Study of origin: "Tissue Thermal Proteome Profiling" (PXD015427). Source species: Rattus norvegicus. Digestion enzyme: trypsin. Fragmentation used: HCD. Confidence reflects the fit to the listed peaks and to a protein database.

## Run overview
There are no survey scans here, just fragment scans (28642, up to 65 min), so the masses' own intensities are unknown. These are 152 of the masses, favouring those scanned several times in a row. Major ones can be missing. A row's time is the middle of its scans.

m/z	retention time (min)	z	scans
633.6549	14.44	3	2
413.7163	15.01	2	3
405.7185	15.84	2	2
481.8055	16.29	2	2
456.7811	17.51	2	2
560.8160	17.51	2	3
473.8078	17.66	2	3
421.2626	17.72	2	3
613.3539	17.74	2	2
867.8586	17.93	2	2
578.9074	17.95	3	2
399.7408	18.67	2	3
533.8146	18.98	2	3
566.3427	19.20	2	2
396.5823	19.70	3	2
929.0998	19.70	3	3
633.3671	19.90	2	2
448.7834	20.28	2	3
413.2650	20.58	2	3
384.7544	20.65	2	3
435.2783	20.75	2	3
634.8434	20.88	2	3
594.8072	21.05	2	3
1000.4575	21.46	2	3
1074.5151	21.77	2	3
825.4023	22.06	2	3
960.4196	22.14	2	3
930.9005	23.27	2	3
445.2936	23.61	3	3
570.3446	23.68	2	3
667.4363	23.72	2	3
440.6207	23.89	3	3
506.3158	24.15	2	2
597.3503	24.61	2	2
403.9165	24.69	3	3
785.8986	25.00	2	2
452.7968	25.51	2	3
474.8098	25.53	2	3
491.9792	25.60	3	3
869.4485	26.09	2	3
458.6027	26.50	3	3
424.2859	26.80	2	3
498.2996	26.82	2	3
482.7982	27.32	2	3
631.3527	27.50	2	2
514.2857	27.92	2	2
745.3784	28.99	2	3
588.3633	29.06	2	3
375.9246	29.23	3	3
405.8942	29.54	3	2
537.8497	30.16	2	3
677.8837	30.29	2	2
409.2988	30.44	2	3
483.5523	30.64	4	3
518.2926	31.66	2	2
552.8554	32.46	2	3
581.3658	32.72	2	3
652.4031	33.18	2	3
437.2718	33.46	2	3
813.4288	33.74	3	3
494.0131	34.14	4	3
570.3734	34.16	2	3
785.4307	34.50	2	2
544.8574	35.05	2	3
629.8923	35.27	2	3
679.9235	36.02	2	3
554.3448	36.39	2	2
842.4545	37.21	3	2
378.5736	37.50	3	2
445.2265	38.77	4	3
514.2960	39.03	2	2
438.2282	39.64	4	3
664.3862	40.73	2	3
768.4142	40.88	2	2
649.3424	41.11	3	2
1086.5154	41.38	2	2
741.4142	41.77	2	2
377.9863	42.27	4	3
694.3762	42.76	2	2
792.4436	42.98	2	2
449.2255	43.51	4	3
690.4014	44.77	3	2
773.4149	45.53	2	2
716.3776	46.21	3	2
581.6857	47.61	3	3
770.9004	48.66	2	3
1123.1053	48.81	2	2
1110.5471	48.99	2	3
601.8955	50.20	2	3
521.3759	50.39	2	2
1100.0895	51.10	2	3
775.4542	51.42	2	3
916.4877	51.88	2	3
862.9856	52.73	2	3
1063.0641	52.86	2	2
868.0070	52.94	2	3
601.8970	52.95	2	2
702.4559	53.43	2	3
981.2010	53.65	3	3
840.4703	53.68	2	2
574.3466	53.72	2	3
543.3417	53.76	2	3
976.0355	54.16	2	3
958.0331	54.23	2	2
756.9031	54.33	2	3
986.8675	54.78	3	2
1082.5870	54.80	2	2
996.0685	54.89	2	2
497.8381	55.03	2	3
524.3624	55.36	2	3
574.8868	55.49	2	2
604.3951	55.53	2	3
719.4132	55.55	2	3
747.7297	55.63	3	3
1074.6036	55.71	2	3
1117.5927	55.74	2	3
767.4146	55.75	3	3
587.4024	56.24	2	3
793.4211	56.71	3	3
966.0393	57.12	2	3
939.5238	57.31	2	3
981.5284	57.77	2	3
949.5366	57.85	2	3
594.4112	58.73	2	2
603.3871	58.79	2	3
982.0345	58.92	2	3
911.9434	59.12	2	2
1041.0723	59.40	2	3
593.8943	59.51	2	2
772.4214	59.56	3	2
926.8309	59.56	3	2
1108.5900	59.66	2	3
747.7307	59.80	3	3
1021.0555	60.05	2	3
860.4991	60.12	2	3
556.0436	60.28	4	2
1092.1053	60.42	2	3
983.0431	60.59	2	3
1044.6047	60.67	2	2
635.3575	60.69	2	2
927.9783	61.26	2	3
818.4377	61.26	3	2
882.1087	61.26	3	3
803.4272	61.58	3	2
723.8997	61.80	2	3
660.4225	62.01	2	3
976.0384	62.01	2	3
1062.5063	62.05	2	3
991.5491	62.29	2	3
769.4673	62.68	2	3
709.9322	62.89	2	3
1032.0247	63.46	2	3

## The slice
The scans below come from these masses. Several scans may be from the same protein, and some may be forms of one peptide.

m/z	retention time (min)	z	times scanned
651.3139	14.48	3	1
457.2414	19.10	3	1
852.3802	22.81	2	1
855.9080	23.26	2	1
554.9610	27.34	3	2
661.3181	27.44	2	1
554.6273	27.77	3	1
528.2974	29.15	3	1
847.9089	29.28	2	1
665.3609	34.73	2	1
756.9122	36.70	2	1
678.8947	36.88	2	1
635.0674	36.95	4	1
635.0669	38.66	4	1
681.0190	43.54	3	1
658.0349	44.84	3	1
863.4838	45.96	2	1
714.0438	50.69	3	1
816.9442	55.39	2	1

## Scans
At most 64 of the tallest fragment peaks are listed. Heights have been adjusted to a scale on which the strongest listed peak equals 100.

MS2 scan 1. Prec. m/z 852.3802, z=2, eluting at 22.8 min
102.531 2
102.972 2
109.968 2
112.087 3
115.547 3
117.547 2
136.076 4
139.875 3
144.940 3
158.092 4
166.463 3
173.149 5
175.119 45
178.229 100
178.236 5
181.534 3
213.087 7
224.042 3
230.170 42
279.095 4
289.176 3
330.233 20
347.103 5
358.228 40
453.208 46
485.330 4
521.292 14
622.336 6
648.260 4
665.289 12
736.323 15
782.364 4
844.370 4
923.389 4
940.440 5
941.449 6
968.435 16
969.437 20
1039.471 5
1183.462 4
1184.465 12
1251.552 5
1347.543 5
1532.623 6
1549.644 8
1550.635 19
Rank 1: [+229.1629]-QYTC[+57.0215]GEAPDYDR
Match probability: 99%
Protein: Glutathione S-transferase Mu 5 (Gstm5, Q9Z1B2)
Explained peaks: {"y1": 175.119, "y3": 453.208, "y5": 665.289, "y6": 736.323, "y10": 1183.462, "b1": 358.228, "b2": 521.292, "b3": 622.336, "b4": 782.364, "b6": 968.435, "b7": 1039.471, "b9": 1251.552, "y1-NH3": 158.092, "y5-NH3": 648.260, "a1": 330.233, "a6": 940.440, "internal PD": 213.087, "internal DY": 279.095, "internal C[+57.0215]GE": 347.103, "immonium R-NH3": 112.087, "immonium Y": 136.076, "tag ion": 230.170}

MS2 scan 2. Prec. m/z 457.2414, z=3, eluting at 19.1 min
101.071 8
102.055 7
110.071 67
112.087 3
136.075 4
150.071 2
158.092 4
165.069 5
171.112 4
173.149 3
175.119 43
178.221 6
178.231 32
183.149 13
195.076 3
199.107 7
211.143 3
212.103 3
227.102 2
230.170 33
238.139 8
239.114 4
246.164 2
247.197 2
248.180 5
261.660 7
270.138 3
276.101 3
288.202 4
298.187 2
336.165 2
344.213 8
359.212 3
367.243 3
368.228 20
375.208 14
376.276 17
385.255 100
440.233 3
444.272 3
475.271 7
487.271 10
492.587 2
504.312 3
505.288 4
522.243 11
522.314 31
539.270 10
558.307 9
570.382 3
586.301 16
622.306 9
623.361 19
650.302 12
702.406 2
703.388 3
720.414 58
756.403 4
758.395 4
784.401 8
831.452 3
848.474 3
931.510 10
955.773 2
Rank 1: unknown

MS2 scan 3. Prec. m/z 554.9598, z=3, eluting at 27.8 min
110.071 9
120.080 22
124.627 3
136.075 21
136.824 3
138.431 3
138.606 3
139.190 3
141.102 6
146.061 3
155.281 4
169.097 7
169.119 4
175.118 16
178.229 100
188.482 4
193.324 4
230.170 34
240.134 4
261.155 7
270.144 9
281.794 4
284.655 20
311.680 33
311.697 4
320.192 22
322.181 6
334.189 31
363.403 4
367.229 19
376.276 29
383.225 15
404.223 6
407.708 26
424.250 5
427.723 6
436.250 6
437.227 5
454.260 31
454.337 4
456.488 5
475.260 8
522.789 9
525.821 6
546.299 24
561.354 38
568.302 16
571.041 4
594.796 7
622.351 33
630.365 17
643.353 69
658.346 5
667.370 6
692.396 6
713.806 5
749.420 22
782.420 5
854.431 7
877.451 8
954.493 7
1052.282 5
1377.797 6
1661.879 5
Rank 1: [+229.1629]-HSPAYSFPAATQR with an M+1 precursor
Match probability: 99%
Protein: Leucine rich repeats and calponin homology domain containing 3 (Lrch3, D3ZWD1)
Explained peaks: {"y1": 175.118, "y3": 404.223, "y4": 475.260, "y5": 546.299, "y6": 643.353, "y6²⁺": 322.181, "y8": 877.451, "b1": 367.229, "b2": 454.260, "b4": 622.351, "b4²⁺": 311.680, "b2-H2O": 436.250, "b6-H2O": 854.431, "b6-H2O²⁺": 427.723, "internal PAA": 240.134, "immonium H": 110.071, "immonium F": 120.080, "immonium Y": 136.075, "tag ion": 230.170}

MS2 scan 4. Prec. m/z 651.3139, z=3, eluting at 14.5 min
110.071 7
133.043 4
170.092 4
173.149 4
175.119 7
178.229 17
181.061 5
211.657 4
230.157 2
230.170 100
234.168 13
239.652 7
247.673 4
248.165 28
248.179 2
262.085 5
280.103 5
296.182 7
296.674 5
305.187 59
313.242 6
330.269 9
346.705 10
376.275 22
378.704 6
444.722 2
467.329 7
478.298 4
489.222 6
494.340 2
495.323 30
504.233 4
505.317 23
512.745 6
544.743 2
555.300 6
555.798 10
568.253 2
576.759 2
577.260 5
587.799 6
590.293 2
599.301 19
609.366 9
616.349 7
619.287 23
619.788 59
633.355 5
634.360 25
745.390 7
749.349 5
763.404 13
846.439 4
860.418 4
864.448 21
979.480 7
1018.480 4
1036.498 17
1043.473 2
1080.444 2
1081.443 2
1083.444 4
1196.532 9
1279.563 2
Rank 1: [+229.1629]-KHNM[+15.9949]C[+57.0215]GDTEEEK[+229.1629]
Match probability: 80%
Next best: K[+229.1629]HNM[+15.9949]C[+57.0215]GDTEEEK[+229.1629] [20%]
Protein: Glutathione S-transferase Mu 5 (Gstm5, Q9Z1B2)
Explained peaks (best match): {"y1": 376.275, "y2": 505.317, "y3": 634.360, "y4": 763.404, "y5": 864.448, "y6": 979.480, "y7": 1036.498, "y8": 1196.532, "b2": 495.323, "b2²⁺": 248.165, "b3": 609.366, "b3²⁺": 305.187, "b4²⁺": 378.704, "b7²⁺": 544.743, "y3-H2O": 616.349, "y4-H2O": 745.390, "y5-H2O": 846.439, "y7-H2O": 1018.480, "y9-CH4SO": 1279.563, "b2-NH3": 478.298, "b2-NH3²⁺": 239.652, "b3-H2O²⁺": 296.182, "b3-NH3²⁺": 296.674, "a1": 330.269, "a2": 467.329, "internal NM[+15.9949]": 262.085, "immonium H": 110.071, "immonium C(cam)": 133.043, "tag ion": 230.170}

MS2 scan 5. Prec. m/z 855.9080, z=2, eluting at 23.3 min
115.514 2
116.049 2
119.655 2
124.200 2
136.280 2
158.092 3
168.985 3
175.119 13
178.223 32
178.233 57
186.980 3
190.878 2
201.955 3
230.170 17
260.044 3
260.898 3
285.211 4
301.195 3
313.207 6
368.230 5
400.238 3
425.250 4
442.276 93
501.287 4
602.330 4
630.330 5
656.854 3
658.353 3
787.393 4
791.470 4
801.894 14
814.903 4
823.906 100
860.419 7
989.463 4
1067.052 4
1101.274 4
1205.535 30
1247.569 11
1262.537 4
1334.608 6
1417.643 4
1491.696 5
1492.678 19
Rank 1: [+229.1629]-M[+15.9949]STETEETDGPLR
Match probability: 99%
Protein: Ubiquitin carboxyl-terminal hydrolase 15 (Usp15, Q9R085)
Explained peaks: {"y1": 175.119, "y4": 442.276, "y6": 658.353, "y7": 787.393, "y11": 1247.569, "y12": 1334.608, "y1-NH3": 158.092, "y3-NH3": 368.230, "y4-NH3": 425.250, "b2-CH4SO": 400.238, "b3-CH4SO": 501.287, "b4-CH4SO": 630.330, "b6-CH4SO": 860.419, "b7-CH4SO": 989.463, "b9-CH4SO": 1205.535, "p-CH4SO²⁺": 823.906, "tag ion": 230.170}

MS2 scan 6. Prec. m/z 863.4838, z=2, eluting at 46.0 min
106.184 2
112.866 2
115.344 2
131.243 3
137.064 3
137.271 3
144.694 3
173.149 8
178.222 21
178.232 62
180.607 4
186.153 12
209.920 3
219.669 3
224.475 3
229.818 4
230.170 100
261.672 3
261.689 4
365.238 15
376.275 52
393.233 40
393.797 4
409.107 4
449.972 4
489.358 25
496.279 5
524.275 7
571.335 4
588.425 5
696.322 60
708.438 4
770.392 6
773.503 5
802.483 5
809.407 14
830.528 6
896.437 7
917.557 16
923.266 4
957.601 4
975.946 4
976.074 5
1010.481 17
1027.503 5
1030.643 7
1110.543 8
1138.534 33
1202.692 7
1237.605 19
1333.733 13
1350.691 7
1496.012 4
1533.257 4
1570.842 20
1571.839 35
Rank 1: [+229.1629]-YMGDLSGGQVLK[+229.1629]
Match probability: 99%
Protein: Heme oxygenase 2 (Hmox2, P23711)
Explained peaks: {"y1": 376.275, "y2": 489.358, "y3": 588.425, "y5": 773.503, "y6": 830.528, "y7": 917.557, "y8": 1030.643, "y10": 1202.692, "y11": 1333.733, "b1": 393.233, "b2": 524.275, "b4": 696.322, "b5": 809.407, "b6": 896.437, "b8": 1010.481, "b9": 1138.534, "b10": 1237.605, "b11": 1350.691, "a1": 365.238, "a2": 496.279, "a9": 1110.543, "tag ion": 230.170}

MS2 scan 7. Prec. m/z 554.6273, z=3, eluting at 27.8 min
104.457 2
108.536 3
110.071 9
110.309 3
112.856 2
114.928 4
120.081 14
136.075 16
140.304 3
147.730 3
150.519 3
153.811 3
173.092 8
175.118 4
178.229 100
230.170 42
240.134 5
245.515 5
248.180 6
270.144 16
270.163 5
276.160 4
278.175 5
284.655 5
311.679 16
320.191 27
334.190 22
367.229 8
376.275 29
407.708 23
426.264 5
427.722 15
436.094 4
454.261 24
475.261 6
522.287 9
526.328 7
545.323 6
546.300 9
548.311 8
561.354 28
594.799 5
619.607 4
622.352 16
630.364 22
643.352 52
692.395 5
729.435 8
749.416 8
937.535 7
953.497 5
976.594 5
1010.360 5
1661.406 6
Rank 1: [+229.1629]-HSPAYSFPAATQR
Match probability: 85%
Next best: none of these [15%]
Protein: Leucine rich repeats and calponin homology domain containing 3 (Lrch3, D3ZWD1)
Explained peaks: {"y1": 175.118, "y4": 475.261, "y5": 546.300, "y6": 643.352, "b1": 367.229, "b2": 454.261, "b3²⁺": 276.160, "b4": 622.352, "b4²⁺": 311.679, "b6-H2O²⁺": 427.722, "a2": 426.264, "internal PAA": 240.134, "immonium H": 110.071, "immonium F": 120.081, "immonium Y": 136.075, "tag ion": 230.170}

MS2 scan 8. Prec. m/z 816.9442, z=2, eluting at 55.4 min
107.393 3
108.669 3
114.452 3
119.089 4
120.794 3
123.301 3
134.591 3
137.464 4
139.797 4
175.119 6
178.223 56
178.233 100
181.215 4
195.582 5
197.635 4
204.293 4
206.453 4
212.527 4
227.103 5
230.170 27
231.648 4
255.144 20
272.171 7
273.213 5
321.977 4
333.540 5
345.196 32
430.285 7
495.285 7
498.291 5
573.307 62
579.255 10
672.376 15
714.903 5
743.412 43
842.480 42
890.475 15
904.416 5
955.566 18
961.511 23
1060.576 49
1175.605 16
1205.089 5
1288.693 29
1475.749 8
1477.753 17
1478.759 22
Rank 1: [+229.1629]-DLDVAVLVGSM[+31.9898]PR
Match probability: 85%
Next best: none of these [15%]
Protein: Malate dehydrogenase, cytoplasmic (Mdh1, O88989)
Explained peaks: {"y1": 175.119, "y2": 272.171, "y5": 579.255, "y8": 890.475, "y9": 961.511, "y10": 1060.576, "y11": 1175.605, "y12": 1288.693, "b1": 345.196, "b3": 573.307, "b4": 672.376, "b5": 743.412, "b6": 842.480, "b7": 955.566, "y2-NH3": 255.144, "a2": 430.285, "tag ion": 230.170}

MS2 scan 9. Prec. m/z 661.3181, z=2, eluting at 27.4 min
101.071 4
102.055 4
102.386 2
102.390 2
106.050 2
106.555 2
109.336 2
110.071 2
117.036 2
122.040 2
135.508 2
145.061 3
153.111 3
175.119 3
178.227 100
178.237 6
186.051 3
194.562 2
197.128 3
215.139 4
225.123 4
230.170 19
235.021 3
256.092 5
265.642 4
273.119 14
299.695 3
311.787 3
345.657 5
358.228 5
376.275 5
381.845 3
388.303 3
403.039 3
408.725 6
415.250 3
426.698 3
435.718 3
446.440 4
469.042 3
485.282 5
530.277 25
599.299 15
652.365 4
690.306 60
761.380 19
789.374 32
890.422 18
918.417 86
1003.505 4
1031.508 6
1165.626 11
Rank 1: [+229.1629]-QGDC[+57.0215]VELQGS
Match probability: 99%
Protein: 7-methylguanosine phosphate-specific 5'-nucleotidase (Nt5c3b, Q6AYP7)
Explained peaks: {"y1": 106.050, "b1": 358.228, "b2": 415.250, "b3": 530.277, "b4": 690.306, "b5": 789.374, "b6": 918.417, "b7": 1031.508, "y2-H2O": 145.061, "y3-H2O": 273.119, "a5": 761.380, "a6": 890.422, "a7": 1003.505, "immonium Q": 101.071, "immonium E": 102.055, "tag ion": 230.170}

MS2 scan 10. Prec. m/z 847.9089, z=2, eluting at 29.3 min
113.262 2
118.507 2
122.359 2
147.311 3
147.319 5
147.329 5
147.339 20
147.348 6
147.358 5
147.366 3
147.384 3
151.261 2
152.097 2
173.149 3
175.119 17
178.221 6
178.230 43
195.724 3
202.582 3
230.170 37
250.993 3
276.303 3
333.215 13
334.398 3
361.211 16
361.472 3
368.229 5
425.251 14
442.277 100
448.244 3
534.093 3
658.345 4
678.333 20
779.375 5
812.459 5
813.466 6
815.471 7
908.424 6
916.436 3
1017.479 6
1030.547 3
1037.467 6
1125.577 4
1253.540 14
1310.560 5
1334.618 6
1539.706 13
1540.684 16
Relative to scan 5, this peptide measures about 16.00 Da lighter. Recurring here: that scan's y1, y4, y6 and y12.
Rank 1: [+229.1629]-MSTETEETDGPLR
Match probability: 99%
Protein: Ubiquitin carboxyl-terminal hydrolase 15 (Usp15, Q9R085)
Explained peaks: {"y1": 175.119, "y4": 442.277, "y6": 658.345, "y8": 916.436, "y9": 1017.479, "y12": 1334.618, "b1": 361.211, "b2": 448.244, "b4": 678.333, "b5": 779.375, "b6": 908.424, "b7": 1037.467, "b9": 1253.540, "b10": 1310.560, "y3-NH3": 368.229, "y4-NH3": 425.251, "a1": 333.215, "tag ion": 230.170}

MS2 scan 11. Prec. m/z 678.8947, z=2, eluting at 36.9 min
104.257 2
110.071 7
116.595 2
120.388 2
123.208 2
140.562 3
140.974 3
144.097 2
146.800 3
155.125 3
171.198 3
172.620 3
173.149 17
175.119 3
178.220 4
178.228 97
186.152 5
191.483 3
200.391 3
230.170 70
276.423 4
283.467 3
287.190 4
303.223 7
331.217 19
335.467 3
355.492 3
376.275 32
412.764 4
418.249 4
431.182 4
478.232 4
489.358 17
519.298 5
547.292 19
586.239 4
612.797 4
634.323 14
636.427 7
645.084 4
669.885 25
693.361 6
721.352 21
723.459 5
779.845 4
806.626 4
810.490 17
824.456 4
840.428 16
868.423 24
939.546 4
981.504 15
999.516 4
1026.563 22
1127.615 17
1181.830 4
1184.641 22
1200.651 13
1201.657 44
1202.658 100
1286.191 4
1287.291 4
Rank 1: [+229.1629]-TSESSFLK[+229.1629]
Match probability: 99%
Protein: Actin-like (LOC102552318, A0A0G2KAE0)
Explained peaks: {"y1": 376.275, "y2": 489.358, "y3": 636.427, "y4": 723.459, "y5": 810.490, "y7": 1026.563, "b1": 331.217, "b2": 418.249, "b3": 547.292, "b4": 634.323, "b5": 721.352, "b6": 868.423, "b7": 981.504, "a1": 303.223, "a3": 519.298, "a5": 693.361, "a6": 840.428, "p-H2O²⁺": 669.885, "tag ion": 230.170}

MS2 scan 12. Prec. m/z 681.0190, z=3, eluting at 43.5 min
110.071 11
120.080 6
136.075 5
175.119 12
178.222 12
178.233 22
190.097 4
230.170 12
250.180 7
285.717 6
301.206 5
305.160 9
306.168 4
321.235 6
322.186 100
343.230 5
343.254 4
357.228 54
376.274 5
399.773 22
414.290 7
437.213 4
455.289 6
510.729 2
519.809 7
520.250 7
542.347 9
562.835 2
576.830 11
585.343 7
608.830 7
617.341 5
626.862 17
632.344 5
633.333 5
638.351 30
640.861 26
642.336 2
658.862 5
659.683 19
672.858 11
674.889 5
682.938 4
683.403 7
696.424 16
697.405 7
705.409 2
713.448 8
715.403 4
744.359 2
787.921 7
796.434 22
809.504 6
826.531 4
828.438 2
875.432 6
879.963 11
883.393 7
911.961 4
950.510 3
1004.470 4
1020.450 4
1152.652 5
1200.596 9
Rank 1: [+229.1629]-IRVDIM[+15.9949]ENQIM[+15.9949]DFR
Match probability: 99%
Protein: Glutathione S-transferase Mu 5 (Gstm5, Q9Z1B2)
Explained peaks: {"y1": 175.119, "y2": 322.186, "y3": 437.213, "b1": 343.254, "b2²⁺": 250.180, "b4": 713.448, "b4²⁺": 357.228, "b5": 826.531, "b8²⁺": 608.830, "b9²⁺": 672.858, "y2-NH3": 305.160, "y4-CH4SO": 520.250, "y5-CH4SO": 633.333, "y7-CH4SO": 875.432, "y8-CH4SO": 1004.470, "b4-NH3": 696.424, "b5-NH3": 809.504, "b8-CH4SO": 1152.652, "p-CH4SO³⁺": 659.683, "immonium F": 120.080, "tag ion": 230.170}

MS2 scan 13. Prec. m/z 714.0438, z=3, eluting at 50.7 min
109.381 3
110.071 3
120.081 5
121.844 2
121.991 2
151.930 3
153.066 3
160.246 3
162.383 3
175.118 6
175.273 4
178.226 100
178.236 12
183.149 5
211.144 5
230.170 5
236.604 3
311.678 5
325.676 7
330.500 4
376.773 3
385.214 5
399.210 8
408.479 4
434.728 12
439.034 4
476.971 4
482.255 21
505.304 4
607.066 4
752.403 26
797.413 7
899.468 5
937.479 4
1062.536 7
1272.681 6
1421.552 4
Rank 1: [+229.1629]-DHPAFAPLYFPTELHR
Match probability: 99%
Protein: Heme oxygenase 2 (Hmox2, P23711)
Explained peaks: {"y1": 175.118, "y6": 752.403, "y7": 899.468, "y8": 1062.536, "y10": 1272.681, "b2": 482.255, "b4²⁺": 325.676, "b5": 797.413, "b5²⁺": 399.210, "b6²⁺": 434.728, "immonium H": 110.071, "immonium F": 120.081, "tag ion": 230.170}

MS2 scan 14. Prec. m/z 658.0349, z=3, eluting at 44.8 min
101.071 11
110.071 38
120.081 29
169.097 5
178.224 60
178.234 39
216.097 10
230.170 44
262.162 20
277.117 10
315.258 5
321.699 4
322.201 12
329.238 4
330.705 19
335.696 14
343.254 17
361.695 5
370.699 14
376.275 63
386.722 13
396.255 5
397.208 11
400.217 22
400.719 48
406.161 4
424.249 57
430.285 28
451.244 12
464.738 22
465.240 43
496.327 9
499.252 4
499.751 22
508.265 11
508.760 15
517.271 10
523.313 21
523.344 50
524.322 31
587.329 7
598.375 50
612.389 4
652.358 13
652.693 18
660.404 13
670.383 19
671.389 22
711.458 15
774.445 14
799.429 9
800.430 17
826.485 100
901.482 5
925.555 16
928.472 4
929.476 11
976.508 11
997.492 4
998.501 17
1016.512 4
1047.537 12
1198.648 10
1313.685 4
Rank 1: [+229.1629]-LSPALDVASDNHFK[+229.1629]
Match probability: 99%
Protein: Elongin-A (Eloa, Q63187)
Explained peaks: {"y1": 376.275, "y2": 523.344, "y3": 660.404, "y3²⁺": 330.705, "y4": 774.445, "y6": 976.508, "y7": 1047.537, "b1": 343.254, "b2": 430.285, "b4": 598.375, "b5": 711.458, "b6": 826.485, "b7": 925.555, "b10": 1198.648, "a1": 315.258, "p-NH3³⁺": 652.358, "internal PALD": 397.208, "immonium H": 110.071, "immonium F": 120.081, "tag ion": 230.170, "p-NH3³⁺ isotope": 652.693}

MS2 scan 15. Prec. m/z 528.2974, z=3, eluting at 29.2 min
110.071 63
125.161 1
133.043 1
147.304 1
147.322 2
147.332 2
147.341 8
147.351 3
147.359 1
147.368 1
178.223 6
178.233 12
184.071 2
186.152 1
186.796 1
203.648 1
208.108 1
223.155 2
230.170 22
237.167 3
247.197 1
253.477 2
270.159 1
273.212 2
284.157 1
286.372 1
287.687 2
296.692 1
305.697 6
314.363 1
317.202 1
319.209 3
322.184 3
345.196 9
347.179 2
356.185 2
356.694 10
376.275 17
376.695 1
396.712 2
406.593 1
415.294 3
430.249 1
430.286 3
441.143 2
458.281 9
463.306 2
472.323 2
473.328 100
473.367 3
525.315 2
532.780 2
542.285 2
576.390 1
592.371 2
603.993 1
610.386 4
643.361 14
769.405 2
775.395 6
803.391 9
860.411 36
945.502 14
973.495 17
Rank 1: [+229.1629]-DLANC[+57.0215]GLHPK[+229.1629]
Match probability: 99%
Protein: RCG58831, isoform CRA_a (Donson, A6JLH3)
Explained peaks: {"y1": 376.275, "y2": 473.328, "y2²⁺": 237.167, "y3": 610.386, "y3²⁺": 305.697, "b1": 345.196, "b2": 458.281, "b4": 643.361, "b5": 803.391, "b6": 860.411, "b7": 973.495, "a1": 317.202, "a2": 430.286, "a5": 775.395, "a7": 945.502, "immonium H": 110.071, "immonium C(cam)": 133.043, "tag ion": 230.170}

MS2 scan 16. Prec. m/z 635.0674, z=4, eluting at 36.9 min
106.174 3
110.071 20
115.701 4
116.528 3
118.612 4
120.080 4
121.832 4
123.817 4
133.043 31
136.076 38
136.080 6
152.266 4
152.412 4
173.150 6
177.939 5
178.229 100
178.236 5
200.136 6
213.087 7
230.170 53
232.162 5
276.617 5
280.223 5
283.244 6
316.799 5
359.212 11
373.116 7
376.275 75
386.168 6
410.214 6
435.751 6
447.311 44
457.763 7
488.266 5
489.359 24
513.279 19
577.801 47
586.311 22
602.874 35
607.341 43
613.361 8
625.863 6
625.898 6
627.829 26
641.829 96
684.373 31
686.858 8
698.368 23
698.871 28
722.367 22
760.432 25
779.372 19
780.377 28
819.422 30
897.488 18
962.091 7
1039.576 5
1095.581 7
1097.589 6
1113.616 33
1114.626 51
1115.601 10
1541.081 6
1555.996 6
Rank 1: [+229.1629]-HFVFHQEQIYC[+57.0215]PDC[+57.0215]AK[+229.1629]
Match probability: 99%
Protein: Four and a half LIM domains protein 1 (Fhl4, Q4FZR8)
Explained peaks: {"y1": 376.275, "y2": 447.311, "y3": 607.341, "y4": 722.367, "y5": 819.422, "y5²⁺": 410.214, "b3": 613.361, "b4": 760.432, "b5": 897.488, "b6²⁺": 513.279, "b7²⁺": 577.801, "b8²⁺": 641.829, "b9²⁺": 698.368, "internal PD": 213.087, "internal C[+57.0215]PD": 373.116, "internal QEQ": 386.168, "immonium H": 110.071, "immonium F": 120.080, "immonium C(cam)": 133.043, "immonium Y": 136.076, "tag ion": 230.170, "b9²⁺ isotope": 698.871}

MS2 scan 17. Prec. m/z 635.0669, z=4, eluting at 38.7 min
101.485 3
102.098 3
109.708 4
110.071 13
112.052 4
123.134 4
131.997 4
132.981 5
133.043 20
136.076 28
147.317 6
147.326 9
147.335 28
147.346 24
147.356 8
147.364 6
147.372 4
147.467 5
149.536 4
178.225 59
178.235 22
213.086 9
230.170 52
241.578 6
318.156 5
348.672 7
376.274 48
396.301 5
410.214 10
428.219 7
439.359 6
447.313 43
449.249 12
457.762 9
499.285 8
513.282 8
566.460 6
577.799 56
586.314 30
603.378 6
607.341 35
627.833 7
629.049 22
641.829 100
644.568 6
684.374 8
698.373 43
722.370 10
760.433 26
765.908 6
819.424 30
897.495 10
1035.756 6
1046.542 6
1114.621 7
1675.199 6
The same precursor as scan 16, but 2 min later. The peaks in common include that scan's b8²⁺, b9²⁺, y1, y2, y3, y4, y5 and y5²⁺.
Rank 1: [+229.1629]-HFVFHQEQIYC[+57.0215]PDC[+57.0215]AK[+229.1629]
Match probability: 99%
Protein: Four and a half LIM domains protein 1 (Fhl4, Q4FZR8)
Explained peaks: {"y1": 376.274, "y2": 447.313, "y3": 607.341, "y4": 722.370, "y5": 819.424, "y5²⁺": 410.214, "b4": 760.433, "b5": 897.495, "b5²⁺": 449.249, "b6²⁺": 513.282, "b7²⁺": 577.799, "b8²⁺": 641.829, "b8³⁺": 428.219, "b9²⁺": 698.373, "internal PD": 213.086, "immonium H": 110.071, "immonium C(cam)": 133.043, "immonium Y": 136.076, "tag ion": 230.170}

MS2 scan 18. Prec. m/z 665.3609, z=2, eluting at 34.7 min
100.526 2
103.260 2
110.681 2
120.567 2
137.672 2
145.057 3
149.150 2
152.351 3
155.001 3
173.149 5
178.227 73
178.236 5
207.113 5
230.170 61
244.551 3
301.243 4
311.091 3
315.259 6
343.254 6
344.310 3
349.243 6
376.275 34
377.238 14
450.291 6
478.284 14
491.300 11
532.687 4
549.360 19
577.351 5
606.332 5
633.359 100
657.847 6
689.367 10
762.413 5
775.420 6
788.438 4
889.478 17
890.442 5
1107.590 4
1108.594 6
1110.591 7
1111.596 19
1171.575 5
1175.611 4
Rank 1: [+229.1629]-FTVM[+15.9949]DDK[+229.1629]
Match probability: 85%
Next best: none of these [15%]
Protein: Four and a half LIM domains protein 1 (Fhl4, Q4FZR8)
Explained peaks: {"y1": 376.275, "y2": 491.300, "y3": 606.332, "b1": 377.238, "b2": 478.284, "b3": 577.351, "y4-CH4SO": 689.367, "y5-CH4SO": 788.438, "y6-CH4SO": 889.478, "b5-CH4SO": 775.420, "b6-CH4SO": 890.442, "a1": 349.243, "a2": 450.291, "a3": 549.360, "p-CH4SO²⁺": 633.359, "tag ion": 230.170}

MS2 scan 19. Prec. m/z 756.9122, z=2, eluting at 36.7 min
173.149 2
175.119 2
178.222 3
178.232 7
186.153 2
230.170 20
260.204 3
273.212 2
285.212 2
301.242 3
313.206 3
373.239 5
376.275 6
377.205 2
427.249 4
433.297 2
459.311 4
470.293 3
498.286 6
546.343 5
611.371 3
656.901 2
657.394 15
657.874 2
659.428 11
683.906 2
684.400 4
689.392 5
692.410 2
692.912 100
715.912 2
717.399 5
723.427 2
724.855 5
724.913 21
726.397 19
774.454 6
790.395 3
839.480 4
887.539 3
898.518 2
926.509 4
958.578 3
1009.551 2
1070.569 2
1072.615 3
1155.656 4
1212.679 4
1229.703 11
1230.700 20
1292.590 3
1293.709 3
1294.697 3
Rank 1: [+229.1629]-M[+15.9949]NALDLSM[+15.9949]K[+229.1629]
Match probability: 90%
Protein: Heme oxygenase 2 (Hmox2, P23711)
Explained peaks: {"y1": 376.275, "y4": 723.427, "b1": 377.205, "b5": 790.395, "y2-CH4SO": 459.311, "y3-CH4SO": 546.343, "y4-CH4SO": 659.428, "y5-CH4SO": 774.454, "y6-CH4SO": 887.539, "y7-CH4SO": 958.578, "y8-CH4SO": 1072.615, "b2-CH4SO": 427.249, "b3-CH4SO": 498.286, "b4-CH4SO": 611.371, "b5-CH4SO": 726.397, "b6-CH4SO": 839.480, "b7-CH4SO": 926.509, "p-CH4SO²⁺": 724.913, "tag ion": 230.170}

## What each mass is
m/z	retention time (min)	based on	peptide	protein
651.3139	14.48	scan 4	[+229.1629]-KHNM[+15.9949]C[+57.0215]GDTEEEK[+229.1629] (site uncertain)	Gstm5
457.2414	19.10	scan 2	not assigned	-
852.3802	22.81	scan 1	[+229.1629]-QYTC[+57.0215]GEAPDYDR	Gstm5
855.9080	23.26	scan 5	[+229.1629]-M[+15.9949]STETEETDGPLR	Usp15
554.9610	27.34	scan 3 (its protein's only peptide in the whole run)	[+229.1629]-HSPAYSFPAATQR with an M+1 precursor	Lrch3 (rests on one peptide)
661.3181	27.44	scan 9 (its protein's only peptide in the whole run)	[+229.1629]-QGDC[+57.0215]VELQGS	Nt5c3b (rests on one peptide)
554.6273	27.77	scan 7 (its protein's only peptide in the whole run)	[+229.1629]-HSPAYSFPAATQR	Lrch3 (rests on one peptide)
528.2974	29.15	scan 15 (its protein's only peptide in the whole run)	[+229.1629]-DLANC[+57.0215]GLHPK[+229.1629]	Donson (rests on one peptide)
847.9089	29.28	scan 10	[+229.1629]-MSTETEETDGPLR	Usp15
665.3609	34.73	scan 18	[+229.1629]-FTVM[+15.9949]DDK[+229.1629]	Fhl4
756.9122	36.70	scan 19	[+229.1629]-M[+15.9949]NALDLSM[+15.9949]K[+229.1629]	Hmox2
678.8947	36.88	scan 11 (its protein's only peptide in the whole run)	[+229.1629]-TSESSFLK[+229.1629]	Actin-like (A0A0G2KAE0) (rests on one peptide)
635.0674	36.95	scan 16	[+229.1629]-HFVFHQEQIYC[+57.0215]PDC[+57.0215]AK[+229.1629]	Fhl4
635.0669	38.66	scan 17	[+229.1629]-HFVFHQEQIYC[+57.0215]PDC[+57.0215]AK[+229.1629]	Fhl4
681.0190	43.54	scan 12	[+229.1629]-IRVDIM[+15.9949]ENQIM[+15.9949]DFR	Gstm5
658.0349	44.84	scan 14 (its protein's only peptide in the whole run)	[+229.1629]-LSPALDVASDNHFK[+229.1629]	Eloa (rests on one peptide)
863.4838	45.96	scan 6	[+229.1629]-YMGDLSGGQVLK[+229.1629]	Hmox2
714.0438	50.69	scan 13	[+229.1629]-DHPAFAPLYFPTELHR	Hmox2
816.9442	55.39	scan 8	[+229.1629]-DLDVAVLVGSM[+31.9898]PR	Mdh1

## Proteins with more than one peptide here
- Scans 1, 4 and 12: 3 peptides of Glutathione S-transferase Mu 5 (Gstm5, Q9Z1B2). These scans cover residues 36-47 and 87-112 of its 225 residues.
- Scans 6, 13 and 19: 3 peptides of Heme oxygenase 2 (Hmox2, P23711). These scans cover residues 89-104, 156-167 and 205-213 of its 315 residues.
- Scans 16, 17 and 18: 2 peptides of Four and a half LIM domains protein 1 (Fhl4, Q4FZR8). These scans cover residues 199-205 and 262-277 of its 280 residues.